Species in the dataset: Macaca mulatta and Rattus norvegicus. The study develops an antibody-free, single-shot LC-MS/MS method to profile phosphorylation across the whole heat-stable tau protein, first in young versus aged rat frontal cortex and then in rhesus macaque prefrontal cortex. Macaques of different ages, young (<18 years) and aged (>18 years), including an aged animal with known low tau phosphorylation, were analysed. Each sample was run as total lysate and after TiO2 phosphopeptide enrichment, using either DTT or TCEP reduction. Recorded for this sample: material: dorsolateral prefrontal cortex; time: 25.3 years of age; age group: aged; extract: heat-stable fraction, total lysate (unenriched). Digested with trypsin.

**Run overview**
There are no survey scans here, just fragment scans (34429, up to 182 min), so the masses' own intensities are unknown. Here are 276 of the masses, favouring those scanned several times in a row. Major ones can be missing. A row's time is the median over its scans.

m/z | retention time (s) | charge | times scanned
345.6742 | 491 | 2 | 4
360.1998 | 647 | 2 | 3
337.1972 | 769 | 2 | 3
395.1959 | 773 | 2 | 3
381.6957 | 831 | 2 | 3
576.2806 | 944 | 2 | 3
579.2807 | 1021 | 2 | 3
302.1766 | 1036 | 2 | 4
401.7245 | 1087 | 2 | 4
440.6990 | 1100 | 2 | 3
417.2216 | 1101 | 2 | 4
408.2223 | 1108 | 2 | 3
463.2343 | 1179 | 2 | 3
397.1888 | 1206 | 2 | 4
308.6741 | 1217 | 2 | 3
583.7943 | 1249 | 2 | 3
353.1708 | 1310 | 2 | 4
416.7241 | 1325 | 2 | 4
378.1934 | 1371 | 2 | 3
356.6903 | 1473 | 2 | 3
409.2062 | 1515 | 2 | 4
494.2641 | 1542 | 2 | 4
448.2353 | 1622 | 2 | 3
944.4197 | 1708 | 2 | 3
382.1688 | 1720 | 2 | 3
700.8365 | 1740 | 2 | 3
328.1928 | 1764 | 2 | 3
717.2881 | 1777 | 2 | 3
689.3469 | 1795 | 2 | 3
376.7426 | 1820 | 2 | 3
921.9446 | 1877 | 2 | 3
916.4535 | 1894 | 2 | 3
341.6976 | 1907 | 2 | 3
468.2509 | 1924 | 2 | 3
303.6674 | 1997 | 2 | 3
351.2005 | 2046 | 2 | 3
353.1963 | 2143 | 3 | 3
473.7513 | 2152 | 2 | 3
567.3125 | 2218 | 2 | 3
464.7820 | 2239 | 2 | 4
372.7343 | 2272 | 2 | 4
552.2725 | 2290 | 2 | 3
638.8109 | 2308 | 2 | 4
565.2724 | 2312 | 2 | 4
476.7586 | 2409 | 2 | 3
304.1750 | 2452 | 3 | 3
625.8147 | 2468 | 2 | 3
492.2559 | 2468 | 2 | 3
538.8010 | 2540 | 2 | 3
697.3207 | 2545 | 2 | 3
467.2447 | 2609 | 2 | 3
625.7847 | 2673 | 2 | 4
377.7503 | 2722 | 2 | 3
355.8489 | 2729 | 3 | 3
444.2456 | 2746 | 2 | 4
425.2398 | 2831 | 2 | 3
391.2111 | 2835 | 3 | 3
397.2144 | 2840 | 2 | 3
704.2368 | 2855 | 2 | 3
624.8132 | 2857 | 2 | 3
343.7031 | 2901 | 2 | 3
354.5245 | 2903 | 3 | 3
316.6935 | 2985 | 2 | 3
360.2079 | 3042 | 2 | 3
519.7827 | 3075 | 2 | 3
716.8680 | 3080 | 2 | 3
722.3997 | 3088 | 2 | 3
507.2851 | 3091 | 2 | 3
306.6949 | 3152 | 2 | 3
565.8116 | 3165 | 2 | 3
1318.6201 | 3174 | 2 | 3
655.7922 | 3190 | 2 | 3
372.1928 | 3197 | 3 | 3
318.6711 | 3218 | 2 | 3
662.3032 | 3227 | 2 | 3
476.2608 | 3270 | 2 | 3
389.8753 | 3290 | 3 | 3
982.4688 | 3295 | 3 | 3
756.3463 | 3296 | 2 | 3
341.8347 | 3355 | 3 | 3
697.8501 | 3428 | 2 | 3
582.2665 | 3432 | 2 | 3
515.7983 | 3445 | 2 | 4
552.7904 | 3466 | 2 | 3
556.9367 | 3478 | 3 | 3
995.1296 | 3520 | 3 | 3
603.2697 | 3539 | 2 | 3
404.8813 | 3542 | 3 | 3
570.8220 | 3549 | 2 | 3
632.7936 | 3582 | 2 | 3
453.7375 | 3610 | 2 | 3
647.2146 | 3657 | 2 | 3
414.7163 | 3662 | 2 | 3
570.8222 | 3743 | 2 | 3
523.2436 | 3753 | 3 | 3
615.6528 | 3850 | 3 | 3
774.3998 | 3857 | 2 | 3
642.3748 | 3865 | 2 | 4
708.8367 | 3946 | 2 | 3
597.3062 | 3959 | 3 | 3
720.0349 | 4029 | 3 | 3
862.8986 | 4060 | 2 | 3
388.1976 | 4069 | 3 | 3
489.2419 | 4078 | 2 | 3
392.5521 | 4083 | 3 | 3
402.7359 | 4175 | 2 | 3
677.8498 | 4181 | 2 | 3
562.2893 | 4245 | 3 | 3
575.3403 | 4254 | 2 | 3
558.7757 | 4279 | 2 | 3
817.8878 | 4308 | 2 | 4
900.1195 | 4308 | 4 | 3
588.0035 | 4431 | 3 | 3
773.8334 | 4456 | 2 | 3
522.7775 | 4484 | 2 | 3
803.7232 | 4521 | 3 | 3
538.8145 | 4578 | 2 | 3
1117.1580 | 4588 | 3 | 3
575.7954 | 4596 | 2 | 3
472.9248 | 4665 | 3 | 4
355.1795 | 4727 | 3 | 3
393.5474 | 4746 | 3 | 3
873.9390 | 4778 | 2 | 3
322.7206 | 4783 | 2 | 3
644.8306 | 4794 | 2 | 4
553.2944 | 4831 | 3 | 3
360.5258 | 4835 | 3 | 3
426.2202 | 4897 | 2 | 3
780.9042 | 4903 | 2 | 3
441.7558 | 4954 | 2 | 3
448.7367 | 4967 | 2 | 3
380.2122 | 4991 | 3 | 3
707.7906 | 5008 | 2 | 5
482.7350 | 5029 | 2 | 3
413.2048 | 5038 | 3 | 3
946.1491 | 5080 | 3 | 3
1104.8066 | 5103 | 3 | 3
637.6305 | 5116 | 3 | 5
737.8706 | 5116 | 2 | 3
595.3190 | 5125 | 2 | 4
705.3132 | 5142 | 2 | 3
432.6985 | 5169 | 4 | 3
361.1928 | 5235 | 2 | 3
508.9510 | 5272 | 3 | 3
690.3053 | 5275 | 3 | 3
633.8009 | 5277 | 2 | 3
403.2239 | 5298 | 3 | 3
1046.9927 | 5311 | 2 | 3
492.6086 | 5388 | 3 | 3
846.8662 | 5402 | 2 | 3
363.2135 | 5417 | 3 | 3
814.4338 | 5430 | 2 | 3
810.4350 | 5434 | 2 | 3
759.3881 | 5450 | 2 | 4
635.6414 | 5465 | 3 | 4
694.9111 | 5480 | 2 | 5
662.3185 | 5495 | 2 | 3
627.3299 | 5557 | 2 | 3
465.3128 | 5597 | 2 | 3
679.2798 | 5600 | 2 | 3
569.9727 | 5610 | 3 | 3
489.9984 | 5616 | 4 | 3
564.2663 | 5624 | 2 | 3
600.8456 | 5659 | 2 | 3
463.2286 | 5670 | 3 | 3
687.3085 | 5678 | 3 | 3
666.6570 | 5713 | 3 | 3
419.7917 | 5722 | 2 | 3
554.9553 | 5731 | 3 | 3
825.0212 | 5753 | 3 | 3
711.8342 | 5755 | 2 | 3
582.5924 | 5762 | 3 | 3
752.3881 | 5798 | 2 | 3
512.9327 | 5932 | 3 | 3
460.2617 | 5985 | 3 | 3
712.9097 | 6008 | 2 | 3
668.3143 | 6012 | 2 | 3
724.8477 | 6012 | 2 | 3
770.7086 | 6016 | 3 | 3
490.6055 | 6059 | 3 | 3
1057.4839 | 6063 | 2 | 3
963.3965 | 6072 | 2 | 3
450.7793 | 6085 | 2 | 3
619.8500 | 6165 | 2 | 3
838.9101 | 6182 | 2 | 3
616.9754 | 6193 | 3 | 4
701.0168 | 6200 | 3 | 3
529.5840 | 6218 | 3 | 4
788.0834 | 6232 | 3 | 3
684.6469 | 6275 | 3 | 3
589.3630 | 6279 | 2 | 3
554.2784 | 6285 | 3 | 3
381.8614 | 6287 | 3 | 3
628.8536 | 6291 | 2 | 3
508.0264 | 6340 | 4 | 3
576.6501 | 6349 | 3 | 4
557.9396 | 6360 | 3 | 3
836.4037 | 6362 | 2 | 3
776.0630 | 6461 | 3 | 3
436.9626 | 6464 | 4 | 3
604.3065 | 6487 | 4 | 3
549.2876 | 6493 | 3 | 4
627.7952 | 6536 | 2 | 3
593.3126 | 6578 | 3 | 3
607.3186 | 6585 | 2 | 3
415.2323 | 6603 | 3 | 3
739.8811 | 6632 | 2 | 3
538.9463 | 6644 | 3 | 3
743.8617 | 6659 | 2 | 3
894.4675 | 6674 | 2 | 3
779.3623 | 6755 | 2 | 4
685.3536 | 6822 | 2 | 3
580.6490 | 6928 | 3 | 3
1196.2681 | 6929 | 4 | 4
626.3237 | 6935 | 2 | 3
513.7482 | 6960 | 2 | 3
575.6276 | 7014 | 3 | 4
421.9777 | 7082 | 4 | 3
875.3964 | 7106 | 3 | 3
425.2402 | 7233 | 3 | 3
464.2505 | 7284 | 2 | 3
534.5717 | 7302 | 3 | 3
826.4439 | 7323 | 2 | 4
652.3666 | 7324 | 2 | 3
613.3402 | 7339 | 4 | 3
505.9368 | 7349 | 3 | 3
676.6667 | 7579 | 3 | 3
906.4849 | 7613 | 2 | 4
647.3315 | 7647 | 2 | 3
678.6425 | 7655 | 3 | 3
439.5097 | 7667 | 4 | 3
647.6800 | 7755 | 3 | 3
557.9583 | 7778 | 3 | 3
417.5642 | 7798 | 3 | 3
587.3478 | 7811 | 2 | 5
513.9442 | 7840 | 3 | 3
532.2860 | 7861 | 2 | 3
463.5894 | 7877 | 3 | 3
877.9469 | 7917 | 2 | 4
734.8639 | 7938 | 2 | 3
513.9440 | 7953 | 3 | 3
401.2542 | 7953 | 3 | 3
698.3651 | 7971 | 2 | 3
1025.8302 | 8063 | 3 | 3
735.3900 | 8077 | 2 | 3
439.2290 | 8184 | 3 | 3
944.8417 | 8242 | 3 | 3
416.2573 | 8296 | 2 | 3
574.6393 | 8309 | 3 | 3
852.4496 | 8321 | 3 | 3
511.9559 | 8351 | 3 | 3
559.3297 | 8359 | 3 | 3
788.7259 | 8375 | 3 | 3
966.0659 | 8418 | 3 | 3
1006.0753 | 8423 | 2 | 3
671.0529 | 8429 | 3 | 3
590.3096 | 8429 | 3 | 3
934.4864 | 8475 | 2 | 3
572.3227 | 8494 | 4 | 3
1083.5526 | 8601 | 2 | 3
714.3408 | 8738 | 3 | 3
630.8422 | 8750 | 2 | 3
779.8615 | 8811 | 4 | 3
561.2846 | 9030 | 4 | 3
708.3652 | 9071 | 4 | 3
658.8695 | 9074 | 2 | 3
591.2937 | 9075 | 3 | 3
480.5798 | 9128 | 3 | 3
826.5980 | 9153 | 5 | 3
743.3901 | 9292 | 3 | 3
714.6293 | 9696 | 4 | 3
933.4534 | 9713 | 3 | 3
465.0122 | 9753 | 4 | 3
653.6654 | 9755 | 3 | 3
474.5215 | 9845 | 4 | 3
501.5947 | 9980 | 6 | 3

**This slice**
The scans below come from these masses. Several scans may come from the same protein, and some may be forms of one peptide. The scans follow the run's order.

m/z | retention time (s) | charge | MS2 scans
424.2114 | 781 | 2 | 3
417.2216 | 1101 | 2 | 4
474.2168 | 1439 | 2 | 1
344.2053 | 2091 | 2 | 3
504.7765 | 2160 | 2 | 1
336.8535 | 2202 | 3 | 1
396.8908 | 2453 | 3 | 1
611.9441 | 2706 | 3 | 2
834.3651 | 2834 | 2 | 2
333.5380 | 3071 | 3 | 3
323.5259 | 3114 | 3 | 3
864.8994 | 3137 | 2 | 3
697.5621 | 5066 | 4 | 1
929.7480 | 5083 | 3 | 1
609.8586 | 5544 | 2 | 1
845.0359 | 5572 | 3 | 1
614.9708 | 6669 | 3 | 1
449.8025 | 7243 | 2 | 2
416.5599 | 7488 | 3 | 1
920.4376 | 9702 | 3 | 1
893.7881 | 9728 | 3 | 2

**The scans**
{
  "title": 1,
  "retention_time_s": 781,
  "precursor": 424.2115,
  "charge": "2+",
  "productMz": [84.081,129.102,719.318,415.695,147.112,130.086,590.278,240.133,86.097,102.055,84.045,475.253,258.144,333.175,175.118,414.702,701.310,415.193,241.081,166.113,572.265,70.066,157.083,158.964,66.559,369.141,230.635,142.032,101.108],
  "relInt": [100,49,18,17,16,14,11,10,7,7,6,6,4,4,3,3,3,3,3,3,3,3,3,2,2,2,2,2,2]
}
Call: KEDAAGEK
Match confidence: 0.99
Protein: Ankyrin 2 (ANK2, F7H4E8)
Interpreted peaks: 84.045 (imm. E-18) | 84.081 (imm. K-17) | 101.108 (a1) | 102.055 (imm. E) | 129.102 (y1-18) | 130.086 (y1-17) | 147.112 (y1) | 240.133 (b2-18) | 258.144 (b2) | 333.175 (y3) | 415.695 (parent-17^2) | 475.253 (y5) | 572.265 (b6) | 590.278 (y6) | 701.310 (b7) | 719.318 (y7)

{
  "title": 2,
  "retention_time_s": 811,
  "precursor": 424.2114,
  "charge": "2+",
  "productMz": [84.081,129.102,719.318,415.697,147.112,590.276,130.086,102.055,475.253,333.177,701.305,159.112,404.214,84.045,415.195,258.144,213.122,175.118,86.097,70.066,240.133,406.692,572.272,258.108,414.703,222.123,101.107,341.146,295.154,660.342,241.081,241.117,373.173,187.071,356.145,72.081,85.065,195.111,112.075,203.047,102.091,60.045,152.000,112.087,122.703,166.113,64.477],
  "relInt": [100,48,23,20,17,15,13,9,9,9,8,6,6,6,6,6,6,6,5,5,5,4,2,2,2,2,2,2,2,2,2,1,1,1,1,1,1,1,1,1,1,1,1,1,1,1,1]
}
Same precursor as scan 1. Shared peaks include scan 1's b2, b6, b7, y1, y3, y5, y6 and y7.
Call: KEDAAGEK
Match confidence: 0.99
Protein: Ankyrin 2 (ANK2, F7H4E8)
Interpreted peaks: 84.045 (imm. E-18) | 84.081 (imm. K-17) | 101.107 (a1) | 102.055 (imm. E) | 129.102 (y1-18) | 130.086 (y1-17) | 147.112 (y1) | 240.133 (b2-18) | 241.117 (b2-17) | 258.108 (internal DAA) | 258.144 (b2) | 333.177 (y3) | 356.145 (b3-17) | 373.173 (b3) | 404.214 (y4) | 415.697 (parent-17^2) | 475.253 (y5) | 572.272 (b6) | 590.276 (y6) | 701.305 (b7) | 719.318 (y7)

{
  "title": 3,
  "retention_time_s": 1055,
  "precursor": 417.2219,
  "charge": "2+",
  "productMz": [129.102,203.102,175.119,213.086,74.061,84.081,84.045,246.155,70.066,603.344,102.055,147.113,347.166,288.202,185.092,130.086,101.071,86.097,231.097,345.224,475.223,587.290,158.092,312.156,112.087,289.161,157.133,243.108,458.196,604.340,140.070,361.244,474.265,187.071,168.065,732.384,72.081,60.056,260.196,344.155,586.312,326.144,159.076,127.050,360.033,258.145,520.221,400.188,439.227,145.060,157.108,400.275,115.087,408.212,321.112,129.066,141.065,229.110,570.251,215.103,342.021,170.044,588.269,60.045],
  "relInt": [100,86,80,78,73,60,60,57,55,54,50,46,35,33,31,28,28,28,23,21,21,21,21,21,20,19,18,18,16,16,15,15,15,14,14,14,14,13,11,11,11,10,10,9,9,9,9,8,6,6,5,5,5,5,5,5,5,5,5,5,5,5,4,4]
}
Call: TENQTIK
Match confidence: 0.98
Protein: Ankyrin 2 (ANK2, F7H4E8)
Interpreted peaks: 74.061 (a1) | 84.045 (imm. E-18) | 84.081 (imm. K-17) | 86.097 (imm. L/I) | 101.071 (imm. Q) | 102.055 (imm. E) | 129.102 (y1-18) | 130.086 (y1-17) | 147.113 (y1) | 203.102 (a2) | 213.086 (b2-18) | 231.097 (b2) | 260.196 (y2) | 326.144 (internal NQT-18) | 344.155 (internal NQT) | 361.244 (y3) | 408.212 (parent-18^2) | 586.312 (y5-17) | 603.344 (y5) | 732.384 (y6)

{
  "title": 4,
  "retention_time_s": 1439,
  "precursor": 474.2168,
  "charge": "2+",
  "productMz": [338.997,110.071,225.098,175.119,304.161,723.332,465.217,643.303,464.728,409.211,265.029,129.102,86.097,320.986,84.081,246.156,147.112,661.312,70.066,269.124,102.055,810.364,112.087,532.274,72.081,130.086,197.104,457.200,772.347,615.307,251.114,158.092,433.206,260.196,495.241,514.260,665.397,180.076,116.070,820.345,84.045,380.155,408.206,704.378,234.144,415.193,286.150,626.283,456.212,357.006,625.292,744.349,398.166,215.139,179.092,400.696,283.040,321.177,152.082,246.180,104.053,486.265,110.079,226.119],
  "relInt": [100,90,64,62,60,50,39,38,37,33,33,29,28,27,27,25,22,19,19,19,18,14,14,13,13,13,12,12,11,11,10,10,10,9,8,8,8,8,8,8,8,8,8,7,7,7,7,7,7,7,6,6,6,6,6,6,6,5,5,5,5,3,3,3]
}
Call: HSPMSSSSK
Match confidence: 0.99
Protein: Ankyrin 2 (ANK2, F7H4E8)
Interpreted peaks: 70.066 (imm. P) | 84.081 (imm. K-17) | 104.053 (imm. M) | 110.071 (imm. H) | 129.102 (y1-18) | 130.086 (y1-17) | 147.112 (y1) | 197.104 (a2) | 225.098 (b2) | 234.144 (y2) | 321.177 (y3) | 408.206 (y4) | 495.241 (y5) | 626.283 (y6) | 723.332 (y7) | 810.364 (y8)
Likely also present: EREVEER, 2+, precursor 473.73. Ions: 175.119 (y1) | 286.150 (b2) | 304.161 (y2) | 415.193 (b3) | 433.206 (y3) | 514.260 (b4) | 532.274 (y4) | 643.303 (b5) | 661.312 (y5) | 772.347 (b6)

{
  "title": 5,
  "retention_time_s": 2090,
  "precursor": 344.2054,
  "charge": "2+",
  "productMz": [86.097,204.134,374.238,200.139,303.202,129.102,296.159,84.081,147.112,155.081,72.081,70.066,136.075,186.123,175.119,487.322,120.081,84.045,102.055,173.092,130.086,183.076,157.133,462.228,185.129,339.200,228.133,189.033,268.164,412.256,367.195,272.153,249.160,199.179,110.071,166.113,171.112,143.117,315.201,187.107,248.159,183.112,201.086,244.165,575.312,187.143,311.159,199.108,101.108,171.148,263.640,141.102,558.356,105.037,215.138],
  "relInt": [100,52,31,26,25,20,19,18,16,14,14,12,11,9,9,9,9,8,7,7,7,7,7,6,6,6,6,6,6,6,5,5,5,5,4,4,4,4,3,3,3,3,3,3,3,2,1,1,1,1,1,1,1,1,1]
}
Call: EALAVGK
Match confidence: 0.99
Protein: Ankyrin 2 (ANK2, F7H4E8)
Interpreted peaks: 72.081 (imm. V) | 84.045 (imm. E-18) | 84.081 (imm. K-17) | 86.097 (imm. L/I) | 101.108 (imm. K) | 102.055 (a1) | 129.102 (y1-18) | 130.086 (y1-17) | 143.117 (internal AV-28) | 147.112 (y1) | 157.133 (internal AL-28) | 171.112 (internal AV) | 173.092 (a2) | 183.076 (b2-18) | 185.129 (internal AL) | 186.123 (y2-18) | 187.107 (y2-17) | 201.086 (b2) | 204.134 (y2) | 228.133 (internal AVG) | 244.165 (y5^2) | 296.159 (b3-18) | 303.202 (y3) | 367.195 (b4-18) | 374.238 (y4) | 487.322 (y5) | 558.356 (y6)

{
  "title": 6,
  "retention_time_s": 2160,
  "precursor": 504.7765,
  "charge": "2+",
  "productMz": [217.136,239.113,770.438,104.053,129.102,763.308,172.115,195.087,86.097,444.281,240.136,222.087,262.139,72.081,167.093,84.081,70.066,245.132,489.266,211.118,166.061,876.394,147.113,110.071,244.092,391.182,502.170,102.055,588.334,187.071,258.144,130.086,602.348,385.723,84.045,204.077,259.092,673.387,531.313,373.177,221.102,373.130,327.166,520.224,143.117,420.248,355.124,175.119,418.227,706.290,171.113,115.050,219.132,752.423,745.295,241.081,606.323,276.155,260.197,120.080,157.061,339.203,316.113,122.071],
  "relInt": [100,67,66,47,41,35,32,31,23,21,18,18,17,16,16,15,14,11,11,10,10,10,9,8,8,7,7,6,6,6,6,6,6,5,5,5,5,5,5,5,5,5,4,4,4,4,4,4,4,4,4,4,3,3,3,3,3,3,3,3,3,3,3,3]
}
Call: THPAASPSLK
Match confidence: 0.99
Protein: Ankyrin 2 (ANK2, F7H4E8)
Interpreted peaks: 70.066 (imm. P) | 84.081 (imm. K-17) | 86.097 (imm. L/I) | 110.071 (imm. H) | 129.102 (y1-18) | 130.086 (y1-17) | 147.113 (y1) | 211.118 (a2) | 221.102 (b2-18) | 239.113 (b2) | 240.136 (internal PAA) | 260.197 (y2) | 327.166 (internal PAAS) | 385.723 (y8^2) | 444.281 (y4) | 531.313 (y5) | 602.348 (y6) | 673.387 (y7) | 752.423 (y8-18) | 770.438 (y8)

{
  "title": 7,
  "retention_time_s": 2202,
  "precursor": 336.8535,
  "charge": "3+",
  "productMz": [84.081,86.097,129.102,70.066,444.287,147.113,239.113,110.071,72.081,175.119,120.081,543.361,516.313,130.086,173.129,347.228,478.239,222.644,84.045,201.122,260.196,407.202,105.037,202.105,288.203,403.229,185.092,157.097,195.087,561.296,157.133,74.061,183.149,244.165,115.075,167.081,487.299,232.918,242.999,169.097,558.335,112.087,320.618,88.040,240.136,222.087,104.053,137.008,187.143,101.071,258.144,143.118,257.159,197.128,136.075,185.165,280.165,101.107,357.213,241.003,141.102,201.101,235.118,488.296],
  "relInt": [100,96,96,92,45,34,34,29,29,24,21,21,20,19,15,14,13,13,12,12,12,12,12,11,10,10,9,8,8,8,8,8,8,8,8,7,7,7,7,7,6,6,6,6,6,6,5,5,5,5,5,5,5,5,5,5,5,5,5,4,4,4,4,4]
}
Same neutral mass as scan 6, at another charge. Recurring here: scan 6's b2, y1 and y2.
Call: THPAASPSLK
Match confidence: 0.99
Protein: Ankyrin 2 (ANK2, F7H4E8)
Interpreted peaks: 70.066 (imm. P) | 74.061 (y1^2) | 84.081 (imm. K-17) | 86.097 (imm. L/I) | 101.107 (imm. K) | 110.071 (imm. H) | 129.102 (y1-18) | 130.086 (y1-17) | 141.102 (internal PA-28) | 147.113 (y1) | 157.097 (internal SP-28) | 167.081 (internal SP-18) | 169.097 (internal PA) | 173.129 (internal SL-28) | 185.092 (internal SP) | 201.122 (internal SL) | 222.644 (y4^2) | 235.118 (internal HP) | 239.113 (b2) | 240.136 (internal PAA) | 260.196 (y2) | 347.228 (y3) | 407.202 (b4) | 478.239 (b5)

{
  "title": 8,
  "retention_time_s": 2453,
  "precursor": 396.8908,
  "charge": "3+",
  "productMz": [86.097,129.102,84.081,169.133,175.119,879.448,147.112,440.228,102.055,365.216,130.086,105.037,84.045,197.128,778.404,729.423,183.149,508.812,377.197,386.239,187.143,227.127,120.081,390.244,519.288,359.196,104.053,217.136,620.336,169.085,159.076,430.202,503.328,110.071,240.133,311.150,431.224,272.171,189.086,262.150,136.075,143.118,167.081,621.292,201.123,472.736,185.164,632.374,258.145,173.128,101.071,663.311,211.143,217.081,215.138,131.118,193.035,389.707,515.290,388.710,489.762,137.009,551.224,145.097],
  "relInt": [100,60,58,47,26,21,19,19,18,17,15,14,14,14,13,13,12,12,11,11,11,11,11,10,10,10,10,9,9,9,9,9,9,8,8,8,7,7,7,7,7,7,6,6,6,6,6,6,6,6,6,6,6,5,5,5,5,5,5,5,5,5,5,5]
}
Call: LPVTGTTESKR
Match confidence: 0.99
Protein: Ankyrin 2 (ANK2, F7H4E8)
Interpreted peaks: 84.045 (imm. E-18) | 84.081 (imm. K-17) | 86.097 (imm. L/I) | 102.055 (imm. E) | 175.119 (y1) | 183.149 (a2) | 211.143 (b2) | 240.133 (internal VTG-18) | 258.145 (internal VTG) | 359.196 (y10^3) | 389.707 (y7^2) | 390.244 (y3) | 431.224 (y8-18^2) | 440.228 (y8^2) | 489.762 (y9^2) | 519.288 (y4) | 620.336 (y5) | 778.404 (y7) | 879.448 (y8)

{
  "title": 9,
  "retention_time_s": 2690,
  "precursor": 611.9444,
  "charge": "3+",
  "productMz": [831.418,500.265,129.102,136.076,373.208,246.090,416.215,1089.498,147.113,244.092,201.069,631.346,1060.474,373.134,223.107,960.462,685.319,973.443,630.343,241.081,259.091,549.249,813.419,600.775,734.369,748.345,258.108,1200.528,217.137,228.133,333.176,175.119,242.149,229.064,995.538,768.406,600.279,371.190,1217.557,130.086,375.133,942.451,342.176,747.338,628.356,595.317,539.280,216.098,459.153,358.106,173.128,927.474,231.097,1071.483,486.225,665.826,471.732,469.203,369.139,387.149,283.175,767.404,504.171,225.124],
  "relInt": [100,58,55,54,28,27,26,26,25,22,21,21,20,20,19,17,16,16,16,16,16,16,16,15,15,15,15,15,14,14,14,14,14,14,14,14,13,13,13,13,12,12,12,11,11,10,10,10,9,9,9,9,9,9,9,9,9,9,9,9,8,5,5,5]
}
Call: MNEEIQEEPGKSEGEK
Match confidence: 0.99
Protein: Ankyrin 2 (ANK2, F7H4E8)
Interpreted peaks: 129.102 (y1-18) | 130.086 (y1-17) | 147.113 (y1) | 229.064 (b2-17) | 246.090 (b2) | 283.175 (internal PGK) | 333.176 (y3) | 358.106 (b3-17) | 369.139 (internal QEE-18) | 371.190 (internal EIQ) | 373.134 (internal NEE) | 375.133 (b3) | 387.149 (internal QEE) | 416.215 (y8^2) | 471.732 (y9-18^2) | 504.171 (b4) | 549.249 (y5) | 600.279 (y11-18^2) | 600.775 (y11-17^2) | 665.826 (y12^2) | 734.369 (y7) | 831.418 (y8) | 942.451 (y9-18) | 960.462 (y9) | 1071.483 (y10-18) | 1089.498 (y10) | 1200.528 (y11-17) | 1217.557 (y11)

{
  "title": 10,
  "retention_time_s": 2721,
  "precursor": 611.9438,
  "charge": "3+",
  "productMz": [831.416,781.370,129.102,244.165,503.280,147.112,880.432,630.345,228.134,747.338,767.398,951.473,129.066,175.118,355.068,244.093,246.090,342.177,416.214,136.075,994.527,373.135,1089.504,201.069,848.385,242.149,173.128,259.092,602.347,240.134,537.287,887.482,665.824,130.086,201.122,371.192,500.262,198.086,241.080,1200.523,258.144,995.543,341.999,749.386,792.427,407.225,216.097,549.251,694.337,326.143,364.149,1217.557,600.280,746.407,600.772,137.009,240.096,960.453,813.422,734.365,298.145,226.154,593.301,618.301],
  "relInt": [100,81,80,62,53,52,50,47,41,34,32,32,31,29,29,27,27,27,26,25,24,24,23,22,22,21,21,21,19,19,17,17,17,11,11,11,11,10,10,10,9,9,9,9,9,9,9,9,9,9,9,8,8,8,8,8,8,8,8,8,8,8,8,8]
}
The same precursor as scan 9. The peaks in common include that scan's y5, y7, y8, y8^2, y9, y10, y11 and y12^2.
Call: MNEEIQEEPGKSEGEK
Match confidence: 0.99
Protein: Ankyrin 2 (ANK2, F7H4E8)
Interpreted peaks: 129.102 (y1-18) | 130.086 (y1-17) | 147.112 (y1) | 246.090 (b2) | 258.144 (y2-18) | 371.192 (internal EIQ) | 373.135 (internal NEE) | 416.214 (y8^2) | 549.251 (y5) | 600.280 (y11-18^2) | 600.772 (y11-17^2) | 665.824 (y12^2) | 734.365 (y7) | 831.416 (y8) | 960.453 (y9) | 1089.504 (y10) | 1200.523 (y11-17) | 1217.557 (y11)
Likely also present: GAGSAVSTDAYPK, 2+, precursor 612.30. Ions: 129.066 (b2) | 244.165 (y2) | 407.225 (y3) | 694.337 (y6) | 781.370 (y7) | 880.432 (y8) | 951.473 (y9)

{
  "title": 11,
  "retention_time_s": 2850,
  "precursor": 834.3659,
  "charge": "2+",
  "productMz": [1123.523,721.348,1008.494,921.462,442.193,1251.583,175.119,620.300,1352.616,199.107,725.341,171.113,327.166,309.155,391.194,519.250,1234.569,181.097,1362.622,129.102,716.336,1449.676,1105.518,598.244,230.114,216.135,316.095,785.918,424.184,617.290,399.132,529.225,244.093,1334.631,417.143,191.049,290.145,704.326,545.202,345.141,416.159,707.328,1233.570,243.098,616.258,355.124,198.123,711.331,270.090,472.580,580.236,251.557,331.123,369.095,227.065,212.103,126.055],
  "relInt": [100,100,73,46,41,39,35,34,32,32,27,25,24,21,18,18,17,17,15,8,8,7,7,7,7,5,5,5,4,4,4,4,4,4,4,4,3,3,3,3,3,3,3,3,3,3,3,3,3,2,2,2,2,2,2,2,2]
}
Call: DCPTQDSSITTQTDR
Match confidence: 0.99
Protein: Ankyrin 2 (ANK2, F7H4E8)
Interpreted peaks: 171.113 (internal PT-28) | 175.119 (y1) | 181.097 (internal PT-18) | 191.049 (a2) | 199.107 (internal PT) | 212.103 (internal TQ-18) | 230.114 (internal TQ) | 244.093 (internal QD) | 290.145 (y2) | 309.155 (internal PTQ-18) | 316.095 (b3) | 327.166 (internal PTQ) | 331.123 (internal QDS) | 345.141 (internal TQD) | 391.194 (y3) | 399.132 (b4-18) | 417.143 (b4) | 442.193 (internal PTQD) | 519.250 (y4) | 529.225 (internal PTQDS) | 545.202 (b5) | 616.258 (internal PTQDSS) | 617.290 (y11-18^2) | 620.300 (y5) | 704.326 (y6-17) | 716.336 (y13-18^2) | 721.348 (y6) | 725.341 (y13^2) | 921.462 (y8) | 1008.494 (y9) | 1105.518 (y10-18) | 1123.523 (y10) | 1233.570 (y11-18) | 1251.583 (y11) | 1334.631 (y12-18) | 1352.616 (y12) | 1449.676 (y13)

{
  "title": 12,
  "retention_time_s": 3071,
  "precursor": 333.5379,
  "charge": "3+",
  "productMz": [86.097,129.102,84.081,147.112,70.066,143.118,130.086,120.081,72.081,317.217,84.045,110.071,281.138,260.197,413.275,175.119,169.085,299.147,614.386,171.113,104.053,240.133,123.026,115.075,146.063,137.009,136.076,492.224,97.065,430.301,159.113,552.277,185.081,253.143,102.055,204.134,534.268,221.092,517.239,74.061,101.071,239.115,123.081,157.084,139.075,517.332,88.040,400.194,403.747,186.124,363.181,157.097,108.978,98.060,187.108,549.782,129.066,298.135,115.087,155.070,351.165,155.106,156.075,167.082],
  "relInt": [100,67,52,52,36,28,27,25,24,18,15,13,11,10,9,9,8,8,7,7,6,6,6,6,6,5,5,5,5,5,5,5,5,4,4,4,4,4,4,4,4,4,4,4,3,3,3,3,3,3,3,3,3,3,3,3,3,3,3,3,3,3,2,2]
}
Call: QQKPSLGIK
Match confidence: 0.99
Protein: Ankyrin 2 (ANK2, F7H4E8)
Interpreted peaks: 70.066 (imm. P) | 74.061 (y1^2) | 84.045 (imm. Q-17) | 84.081 (imm. K-17) | 86.097 (imm. L/I) | 101.071 (a1) | 129.102 (y1-18) | 130.086 (y1-17) | 143.118 (internal LG-28) | 147.112 (y1) | 159.113 (y3^2) | 171.113 (internal LG) | 239.115 (b2-18) | 260.197 (y2) | 317.217 (y3) | 413.275 (y4-17) | 430.301 (y4) | 517.332 (y5) | 552.277 (b5-17) | 614.386 (y6)

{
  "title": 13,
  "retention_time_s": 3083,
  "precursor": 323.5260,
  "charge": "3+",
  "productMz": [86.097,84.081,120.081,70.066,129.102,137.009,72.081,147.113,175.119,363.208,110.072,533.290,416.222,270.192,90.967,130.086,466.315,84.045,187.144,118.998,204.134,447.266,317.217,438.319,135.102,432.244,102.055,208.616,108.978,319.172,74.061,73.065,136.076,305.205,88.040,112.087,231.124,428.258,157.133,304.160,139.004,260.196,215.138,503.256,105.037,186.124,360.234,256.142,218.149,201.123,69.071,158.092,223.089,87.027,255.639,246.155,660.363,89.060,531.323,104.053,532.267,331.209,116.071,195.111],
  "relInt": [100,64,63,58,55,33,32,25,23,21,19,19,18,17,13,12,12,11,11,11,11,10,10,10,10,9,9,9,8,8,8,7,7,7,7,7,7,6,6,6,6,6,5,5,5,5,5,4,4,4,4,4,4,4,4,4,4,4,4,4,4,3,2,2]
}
Call: RLPVSPSGR
Match confidence: 0.99
Protein: Ankyrin 2 (ANK2, F7H4E8)
Interpreted peaks: 70.066 (imm. P) | 72.081 (imm. V) | 86.097 (imm. L/I) | 112.087 (imm. R-17) | 158.092 (y1-17) | 175.119 (y1) | 208.616 (y4^2) | 270.192 (b2) | 319.172 (y3) | 416.222 (y4) | 438.319 (a4) | 466.315 (b4) | 503.256 (y5)

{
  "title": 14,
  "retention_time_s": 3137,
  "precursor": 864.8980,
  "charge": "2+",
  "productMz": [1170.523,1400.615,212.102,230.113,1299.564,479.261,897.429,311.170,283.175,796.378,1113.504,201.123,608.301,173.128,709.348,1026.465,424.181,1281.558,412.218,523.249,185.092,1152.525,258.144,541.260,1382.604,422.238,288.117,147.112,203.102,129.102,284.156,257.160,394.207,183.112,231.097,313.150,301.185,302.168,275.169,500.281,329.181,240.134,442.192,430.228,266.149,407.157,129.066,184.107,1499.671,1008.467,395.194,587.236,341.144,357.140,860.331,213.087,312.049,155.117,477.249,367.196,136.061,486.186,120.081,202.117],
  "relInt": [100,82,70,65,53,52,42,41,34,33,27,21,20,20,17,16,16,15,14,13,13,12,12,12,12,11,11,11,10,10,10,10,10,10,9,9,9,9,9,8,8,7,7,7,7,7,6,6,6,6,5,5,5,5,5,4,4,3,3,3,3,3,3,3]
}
Call: GATVTEGSETSTEGFQK
Match confidence: 0.99
Protein: Ankyrin 2 (ANK2, F7H4E8)
Interpreted peaks: 120.081 (imm. F) | 129.066 (b2) | 129.102 (y1-18) | 147.112 (y1) | 173.128 (internal TV-28) | 183.112 (internal TV-18) | 201.123 (internal TV) | 202.117 (a3) | 203.102 (internal TE-28) | 212.102 (b3-18) | 213.087 (internal TE-18) | 230.113 (b3) | 231.097 (internal TE) | 257.160 (y2-18) | 258.144 (y2-17) | 275.169 (y2) | 288.117 (internal TEG) | 301.185 (a4) | 302.168 (internal TVT) | 311.170 (b4-18) | 329.181 (b4) | 412.218 (b5-18) | 422.238 (y3) | 430.228 (b5) | 479.261 (y4) | 541.260 (b6-18) | 608.301 (y5) | 709.348 (y6) | 796.378 (y7) | 897.429 (y8) | 1008.467 (y9-18) | 1026.465 (y9) | 1113.504 (y10) | 1170.523 (y11) | 1281.558 (y12-18) | 1299.564 (y12) | 1382.604 (y13-18) | 1400.615 (y13) | 1499.671 (y14)

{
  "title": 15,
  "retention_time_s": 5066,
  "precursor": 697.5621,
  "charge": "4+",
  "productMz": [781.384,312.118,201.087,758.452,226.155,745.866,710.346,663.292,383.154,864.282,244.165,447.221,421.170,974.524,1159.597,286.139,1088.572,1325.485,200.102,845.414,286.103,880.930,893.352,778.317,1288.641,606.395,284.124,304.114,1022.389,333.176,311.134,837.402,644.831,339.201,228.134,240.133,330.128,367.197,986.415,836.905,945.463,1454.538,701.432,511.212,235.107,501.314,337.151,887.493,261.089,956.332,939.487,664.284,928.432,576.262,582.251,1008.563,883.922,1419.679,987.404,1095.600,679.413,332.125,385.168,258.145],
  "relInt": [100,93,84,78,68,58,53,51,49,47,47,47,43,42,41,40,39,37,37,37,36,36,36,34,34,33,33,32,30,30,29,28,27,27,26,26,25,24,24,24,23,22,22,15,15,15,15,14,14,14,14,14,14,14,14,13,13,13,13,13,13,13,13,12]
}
Call: TSDVSTPKPAVIHECAEEDDSENGEK
Match confidence: 0.90
Protein: Ankyrin 2 (ANK2, F7H4E8)
Interpreted peaks: 258.145 (y2-18) | 286.103 (b3-18) | 286.139 (internal STP) | 304.114 (b3) | 312.118 (internal AEE-18) | 330.128 (internal AEE) | 333.176 (y3) | 385.168 (b4-18) | 447.221 (y4) | 576.262 (y5) | 606.395 (internal PKPAVI) | 663.292 (y6) | 778.317 (y7) | 893.352 (y8) | 986.415 (y18^2) | 1022.389 (y9) | 1325.485 (y12) | 1454.538 (y13)

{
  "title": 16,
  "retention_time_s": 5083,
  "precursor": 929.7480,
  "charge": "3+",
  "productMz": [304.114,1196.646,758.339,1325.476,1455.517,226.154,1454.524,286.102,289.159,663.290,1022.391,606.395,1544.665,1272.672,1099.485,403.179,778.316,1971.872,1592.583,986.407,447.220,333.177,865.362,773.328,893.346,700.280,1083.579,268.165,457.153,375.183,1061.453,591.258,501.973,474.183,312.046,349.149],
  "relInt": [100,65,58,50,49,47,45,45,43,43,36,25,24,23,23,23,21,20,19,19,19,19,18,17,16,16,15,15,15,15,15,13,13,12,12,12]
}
The same neutral mass as scan 15, at another charge and at about the same time. Shared peaks include scan 15's y4, y6, y7, y8, y9, y12, y13 and y18^2.
Call: TSDVSTPKPAVIHECAEEDDSENGEK
Match confidence: 0.99
Protein: Ankyrin 2 (ANK2, F7H4E8)
Interpreted peaks: 226.154 (internal PK) | 268.165 (internal PAV) | 286.102 (b3-18) | 304.114 (b3) | 333.177 (y3) | 403.179 (b4) | 447.220 (y4) | 591.258 (b6) | 606.395 (internal PKPAVI) | 663.290 (y6) | 778.316 (y7) | 893.346 (y8) | 986.407 (y18^2) | 1022.391 (y9) | 1083.579 (b11) | 1196.646 (b12) | 1325.476 (y12) | 1454.524 (y13) | 1455.517 (y13+i)

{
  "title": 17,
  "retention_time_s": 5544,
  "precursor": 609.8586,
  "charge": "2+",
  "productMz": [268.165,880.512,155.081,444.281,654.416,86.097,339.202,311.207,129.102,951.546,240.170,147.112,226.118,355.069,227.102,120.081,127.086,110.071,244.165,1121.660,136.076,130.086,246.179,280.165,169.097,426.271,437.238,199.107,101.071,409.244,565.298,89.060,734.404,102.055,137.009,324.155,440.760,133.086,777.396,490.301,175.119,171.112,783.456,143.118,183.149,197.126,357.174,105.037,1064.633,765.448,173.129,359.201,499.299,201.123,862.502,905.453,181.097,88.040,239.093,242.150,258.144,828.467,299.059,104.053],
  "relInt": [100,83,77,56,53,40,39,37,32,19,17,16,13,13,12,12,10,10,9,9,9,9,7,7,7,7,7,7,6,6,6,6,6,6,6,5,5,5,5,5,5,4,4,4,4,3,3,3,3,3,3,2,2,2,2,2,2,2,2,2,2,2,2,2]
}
Call: PGLAPEPLPTVK
Match confidence: 0.99
Protein: Ankyrin 2 (ANK2, F7H4E8)
Interpreted peaks: 86.097 (imm. L/I) | 102.055 (imm. E) | 127.086 (a2) | 129.102 (y1-18) | 130.086 (y1-17) | 143.118 (internal GL-28) | 147.112 (y1) | 155.081 (b2) | 169.097 (internal AP) | 171.112 (internal GL) | 173.129 (internal TV-28) | 181.097 (internal PT-18) | 199.107 (internal PT) | 201.123 (internal TV) | 227.102 (internal PE) | 240.170 (a3) | 242.150 (internal GLA) | 246.179 (y2) | 268.165 (b3) | 311.207 (a4) | 324.155 (internal PEP) | 339.202 (b4) | 409.244 (internal PLPT) | 426.271 (y4-18) | 437.238 (internal PEPL) | 440.760 (y8^2) | 444.281 (y4) | 565.298 (b6) | 654.416 (y6) | 765.448 (y7-18) | 783.456 (y7) | 862.502 (y8-18) | 880.512 (y8) | 951.546 (y9) | 1064.633 (y10) | 1121.660 (y11)

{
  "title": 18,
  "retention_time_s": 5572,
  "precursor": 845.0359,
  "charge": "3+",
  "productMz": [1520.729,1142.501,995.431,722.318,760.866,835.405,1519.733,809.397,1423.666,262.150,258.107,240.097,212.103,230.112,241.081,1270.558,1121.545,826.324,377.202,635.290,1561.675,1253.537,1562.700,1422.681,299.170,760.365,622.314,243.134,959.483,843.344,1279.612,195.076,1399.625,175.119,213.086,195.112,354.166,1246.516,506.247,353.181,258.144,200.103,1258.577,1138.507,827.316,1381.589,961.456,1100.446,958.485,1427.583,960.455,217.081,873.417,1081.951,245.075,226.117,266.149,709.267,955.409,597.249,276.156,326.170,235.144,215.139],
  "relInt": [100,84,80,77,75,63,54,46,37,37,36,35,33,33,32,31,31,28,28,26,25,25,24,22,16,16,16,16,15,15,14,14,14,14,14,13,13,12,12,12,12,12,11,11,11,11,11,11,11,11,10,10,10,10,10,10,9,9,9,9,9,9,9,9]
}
Call: QELEDNDKYQQFC[Carbamidomethyl]LSEETEK
Match confidence: 0.99
Protein: Ankyrin 2 (ANK2, F7H4E8)
Interpreted peaks: 215.139 (internal EL-28) | 217.081 (internal SE) | 230.112 (a2) | 240.097 (b2-18) | 241.081 (b2-17) | 243.134 (internal EL) | 245.075 (internal ED) | 258.107 (b2) | 258.144 (y2-18) | 276.156 (y2) | 353.181 (b3-18) | 354.166 (b3-17) | 377.202 (y3) | 506.247 (y4) | 597.249 (b5-18) | 635.290 (y5) | 722.318 (y6) | 826.324 (b7-18) | 827.316 (b7-17) | 835.405 (y7) | 955.409 (b8-17) | 995.431 (y8) | 1081.951 (y17^2) | 1138.507 (y18^2) | 1142.501 (y9) | 1246.516 (b10-17) | 1253.537 (y10-17) | 1270.558 (y10) | 1381.589 (y11-17) | 1561.675 (y12)

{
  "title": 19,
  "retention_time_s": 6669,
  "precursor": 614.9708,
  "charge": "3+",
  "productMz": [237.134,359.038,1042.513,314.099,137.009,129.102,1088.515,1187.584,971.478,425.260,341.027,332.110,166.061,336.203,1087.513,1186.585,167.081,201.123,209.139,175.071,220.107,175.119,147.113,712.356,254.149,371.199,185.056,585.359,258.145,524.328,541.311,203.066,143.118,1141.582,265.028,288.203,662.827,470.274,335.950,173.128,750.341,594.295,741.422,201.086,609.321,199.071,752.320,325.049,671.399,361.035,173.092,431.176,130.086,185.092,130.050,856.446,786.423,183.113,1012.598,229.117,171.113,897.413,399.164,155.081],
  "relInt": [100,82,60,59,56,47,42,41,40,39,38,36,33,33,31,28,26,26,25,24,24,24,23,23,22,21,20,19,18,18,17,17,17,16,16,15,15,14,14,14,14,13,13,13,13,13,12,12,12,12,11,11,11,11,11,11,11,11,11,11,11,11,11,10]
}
Call: DSEVLSAVADDSLAVSHK
Match confidence: 0.90
Protein: Ankyrin 2 (ANK2, F7H4E8)
Interpreted peaks: 129.102 (y1-18) | 130.086 (y1-17) | 147.113 (y1) | 175.071 (a2) | 185.056 (b2-18) | 203.066 (b2) | 258.145 (internal SAV) | 314.099 (b3-18) | 332.110 (b3) | 371.199 (y3) | 431.176 (b4) | 470.274 (y4) | 541.311 (y5) | 741.422 (y7) | 856.446 (y8) | 971.478 (y9) | 1042.513 (y10) | 1141.582 (y11)

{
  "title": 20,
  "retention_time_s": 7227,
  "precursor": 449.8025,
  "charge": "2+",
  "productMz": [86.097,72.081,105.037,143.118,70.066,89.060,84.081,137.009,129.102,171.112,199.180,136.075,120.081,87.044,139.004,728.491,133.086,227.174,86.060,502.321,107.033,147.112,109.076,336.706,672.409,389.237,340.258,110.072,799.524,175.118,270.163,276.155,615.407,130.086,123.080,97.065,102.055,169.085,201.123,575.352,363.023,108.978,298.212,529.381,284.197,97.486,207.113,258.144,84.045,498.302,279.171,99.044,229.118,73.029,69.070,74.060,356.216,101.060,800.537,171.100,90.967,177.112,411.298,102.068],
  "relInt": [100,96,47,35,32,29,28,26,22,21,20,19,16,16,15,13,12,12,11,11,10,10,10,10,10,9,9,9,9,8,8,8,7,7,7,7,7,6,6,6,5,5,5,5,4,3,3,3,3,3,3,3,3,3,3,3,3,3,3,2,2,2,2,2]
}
Call: VALLLLEK
Match confidence: 0.98
Protein: Ankyrin 2 (ANK2, F7H4E8)
Interpreted peaks: 72.081 (imm. V) | 84.045 (imm. E-18) | 84.081 (imm. K-17) | 86.097 (imm. L/I) | 102.055 (imm. E) | 129.102 (y1-18) | 130.086 (y1-17) | 143.118 (a2) | 147.112 (y1) | 171.112 (b2) | 199.180 (internal LL-28) | 227.174 (internal LL) | 258.144 (y2-18) | 276.155 (y2) | 284.197 (b3) | 298.212 (internal ALL) | 340.258 (internal LLL) | 356.216 (internal LLE) | 389.237 (y3) | 411.298 (internal ALLL) | 502.321 (y4) | 615.407 (y5) | 728.491 (y6) | 799.524 (y7)

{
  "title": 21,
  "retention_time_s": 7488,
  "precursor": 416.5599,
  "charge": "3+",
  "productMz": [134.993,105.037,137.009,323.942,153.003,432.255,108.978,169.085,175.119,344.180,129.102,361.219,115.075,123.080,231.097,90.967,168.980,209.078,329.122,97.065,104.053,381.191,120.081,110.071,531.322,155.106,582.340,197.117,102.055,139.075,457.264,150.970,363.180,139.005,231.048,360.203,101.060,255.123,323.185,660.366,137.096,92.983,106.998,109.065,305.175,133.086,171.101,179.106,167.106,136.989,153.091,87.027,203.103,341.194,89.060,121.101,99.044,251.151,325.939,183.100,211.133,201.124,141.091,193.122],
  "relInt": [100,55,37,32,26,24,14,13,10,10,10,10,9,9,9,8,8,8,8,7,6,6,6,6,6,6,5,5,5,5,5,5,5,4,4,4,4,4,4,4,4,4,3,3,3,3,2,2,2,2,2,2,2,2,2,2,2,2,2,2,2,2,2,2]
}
Call: TELLMEVASVR
Match confidence: 0.99
Protein: Ankyrin 2 (ANK2, F7H4E8)
Interpreted peaks: 102.055 (imm. E) | 104.053 (imm. M) | 175.119 (y1) | 203.103 (a2) | 231.097 (b2) | 344.180 (b3) | 361.219 (y3) | 432.255 (y4) | 457.264 (b4) | 531.322 (y5) | 660.366 (y6)

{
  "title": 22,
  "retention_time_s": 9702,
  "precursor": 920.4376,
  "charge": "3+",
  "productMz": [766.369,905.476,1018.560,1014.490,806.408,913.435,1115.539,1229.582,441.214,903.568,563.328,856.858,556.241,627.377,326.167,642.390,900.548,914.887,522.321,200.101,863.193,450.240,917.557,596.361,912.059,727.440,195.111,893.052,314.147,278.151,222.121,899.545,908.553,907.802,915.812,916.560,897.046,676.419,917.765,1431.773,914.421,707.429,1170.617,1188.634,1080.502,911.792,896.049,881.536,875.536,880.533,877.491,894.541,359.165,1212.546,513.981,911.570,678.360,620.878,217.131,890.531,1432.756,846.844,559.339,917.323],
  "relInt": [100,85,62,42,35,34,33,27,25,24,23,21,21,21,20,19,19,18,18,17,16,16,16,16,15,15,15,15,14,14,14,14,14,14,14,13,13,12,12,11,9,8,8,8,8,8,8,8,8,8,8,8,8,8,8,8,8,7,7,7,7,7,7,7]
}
Call: AQLHLDQVLTS[Phospho]PFNTTFPLDYMK
Match confidence: 0.75
Not ruled out: AQLHLDQVLT[Phospho]SPFNTTFPLDYMK 0.05; AQIHLDQVIT[Phospho]SPFNTTFPLDYMK 0.05
Protein: Ankyrin 2 (ANK2, F7H4E8)
Interpreted peaks, taking the likeliest candidate: 200.101 (b2) | 278.151 (y2) | 326.167 (y5-18^2) | 359.165 (internal PFN) | 441.214 (y3) | 450.240 (b4) | 556.241 (y4) | 563.328 (b5) | 678.360 (b6) | 766.369 (y6) | 806.408 (b7) | 905.476 (b8) | 913.435 (y7) | 914.421 (parent-18^3) | 1014.490 (y8) | 1018.560 (b9) | 1115.539 (y9) | 1188.634 (b11-98) | 1212.546 (y10-17) | 1229.582 (y10) | 1432.756 (b13-98)

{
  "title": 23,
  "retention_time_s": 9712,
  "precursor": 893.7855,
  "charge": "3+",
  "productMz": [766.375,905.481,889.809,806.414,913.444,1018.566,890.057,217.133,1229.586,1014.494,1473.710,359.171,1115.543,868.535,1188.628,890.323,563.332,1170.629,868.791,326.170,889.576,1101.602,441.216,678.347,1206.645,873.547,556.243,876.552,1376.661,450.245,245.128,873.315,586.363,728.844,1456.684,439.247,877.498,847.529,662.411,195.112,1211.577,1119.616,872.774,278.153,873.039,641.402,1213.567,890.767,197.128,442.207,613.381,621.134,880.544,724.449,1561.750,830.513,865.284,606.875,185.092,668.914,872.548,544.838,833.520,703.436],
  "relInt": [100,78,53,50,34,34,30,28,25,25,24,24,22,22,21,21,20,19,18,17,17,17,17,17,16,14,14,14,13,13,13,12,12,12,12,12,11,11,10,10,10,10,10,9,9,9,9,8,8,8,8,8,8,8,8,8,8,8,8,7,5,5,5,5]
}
Call: AQLHLDQVLTSPFNTTFPLDYMK
Match confidence: 0.50
Not ruled out: AQIHLDQVITSPFNTTFPLDYMK 0.50
The I/L forms fit the peaks equally well.
Protein: Ankyrin 2 (ANK2, F7H4E8)
Interpreted peaks, taking the likeliest candidate: 185.092 (internal SP) | 217.133 (internal PF-28) | 245.128 (internal PF) | 278.153 (y2) | 326.170 (internal PLD) | 359.171 (internal PFN) | 441.216 (y3) | 450.245 (b4) | 556.243 (y4) | 563.332 (b5) | 728.844 (y12-17^2) | 766.375 (y6) | 806.414 (b7) | 905.481 (b8) | 913.444 (y7) | 1014.494 (y8) | 1018.566 (b9) | 1101.602 (b10-18) | 1115.543 (y9) | 1119.616 (b10) | 1188.628 (b11-18) | 1206.645 (b11) | 1211.577 (y10-18) | 1229.586 (y10) | 1376.661 (y11) | 1456.684 (y12-17) | 1473.710 (y12)

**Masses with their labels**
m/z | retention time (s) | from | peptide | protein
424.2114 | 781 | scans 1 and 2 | KEDAAGEK | ANK2
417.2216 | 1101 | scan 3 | TENQTIK | ANK2
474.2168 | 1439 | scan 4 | HSPMSSSSK | ANK2
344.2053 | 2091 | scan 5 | EALAVGK | ANK2
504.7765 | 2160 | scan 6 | THPAASPSLK | ANK2
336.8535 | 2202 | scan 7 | THPAASPSLK | ANK2
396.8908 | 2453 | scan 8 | LPVTGTTESKR | ANK2
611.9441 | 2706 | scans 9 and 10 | MNEEIQEEPGKSEGEK | ANK2
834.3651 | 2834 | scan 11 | DCPTQDSSITTQTDR | ANK2
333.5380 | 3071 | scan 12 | QQKPSLGIK | ANK2
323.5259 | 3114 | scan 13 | RLPVSPSGR | ANK2
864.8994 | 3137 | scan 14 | GATVTEGSETSTEGFQK | ANK2
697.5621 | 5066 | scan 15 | TSDVSTPKPAVIHECAEEDDSENGEK | ANK2
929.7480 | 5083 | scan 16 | TSDVSTPKPAVIHECAEEDDSENGEK | ANK2
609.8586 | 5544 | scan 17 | PGLAPEPLPTVK | ANK2
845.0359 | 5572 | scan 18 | QELEDNDKYQQFC[Carbamidomethyl]LSEETEK | ANK2
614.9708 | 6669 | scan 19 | DSEVLSAVADDSLAVSHK | ANK2
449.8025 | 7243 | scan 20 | VALLLLEK | ANK2
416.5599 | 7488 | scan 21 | TELLMEVASVR | ANK2
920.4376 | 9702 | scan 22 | AQLHLDQVLTS[Phospho]PFNTTFPLDYMK (site uncertain) | ANK2
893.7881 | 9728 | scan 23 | AQLHLDQVLTSPFNTTFPLDYMK (I or L uncertain) | ANK2

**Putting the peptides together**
- Scans 1, 2, 3, 4, 5, 6, 7, 8, 9, 10, 11, 12, 13, 14, 15, 16, 17, 18, 19, 20, 21, 22 and 23: 18 peptides of Ankyrin 2 (ANK2, F7H4E8). These scans cover residues 626-633, 1663-1669, 1689-1697, 1737-1748, 1801-1810, 1862-1870, 1932-1940, 2041-2047, 2052-2062, 2073-2080, 2138-2180, 2289-2305, 2413-2430, 2492-2502, 2550-2575, 2718-2733 and 2885-2899 of its 4045 residues.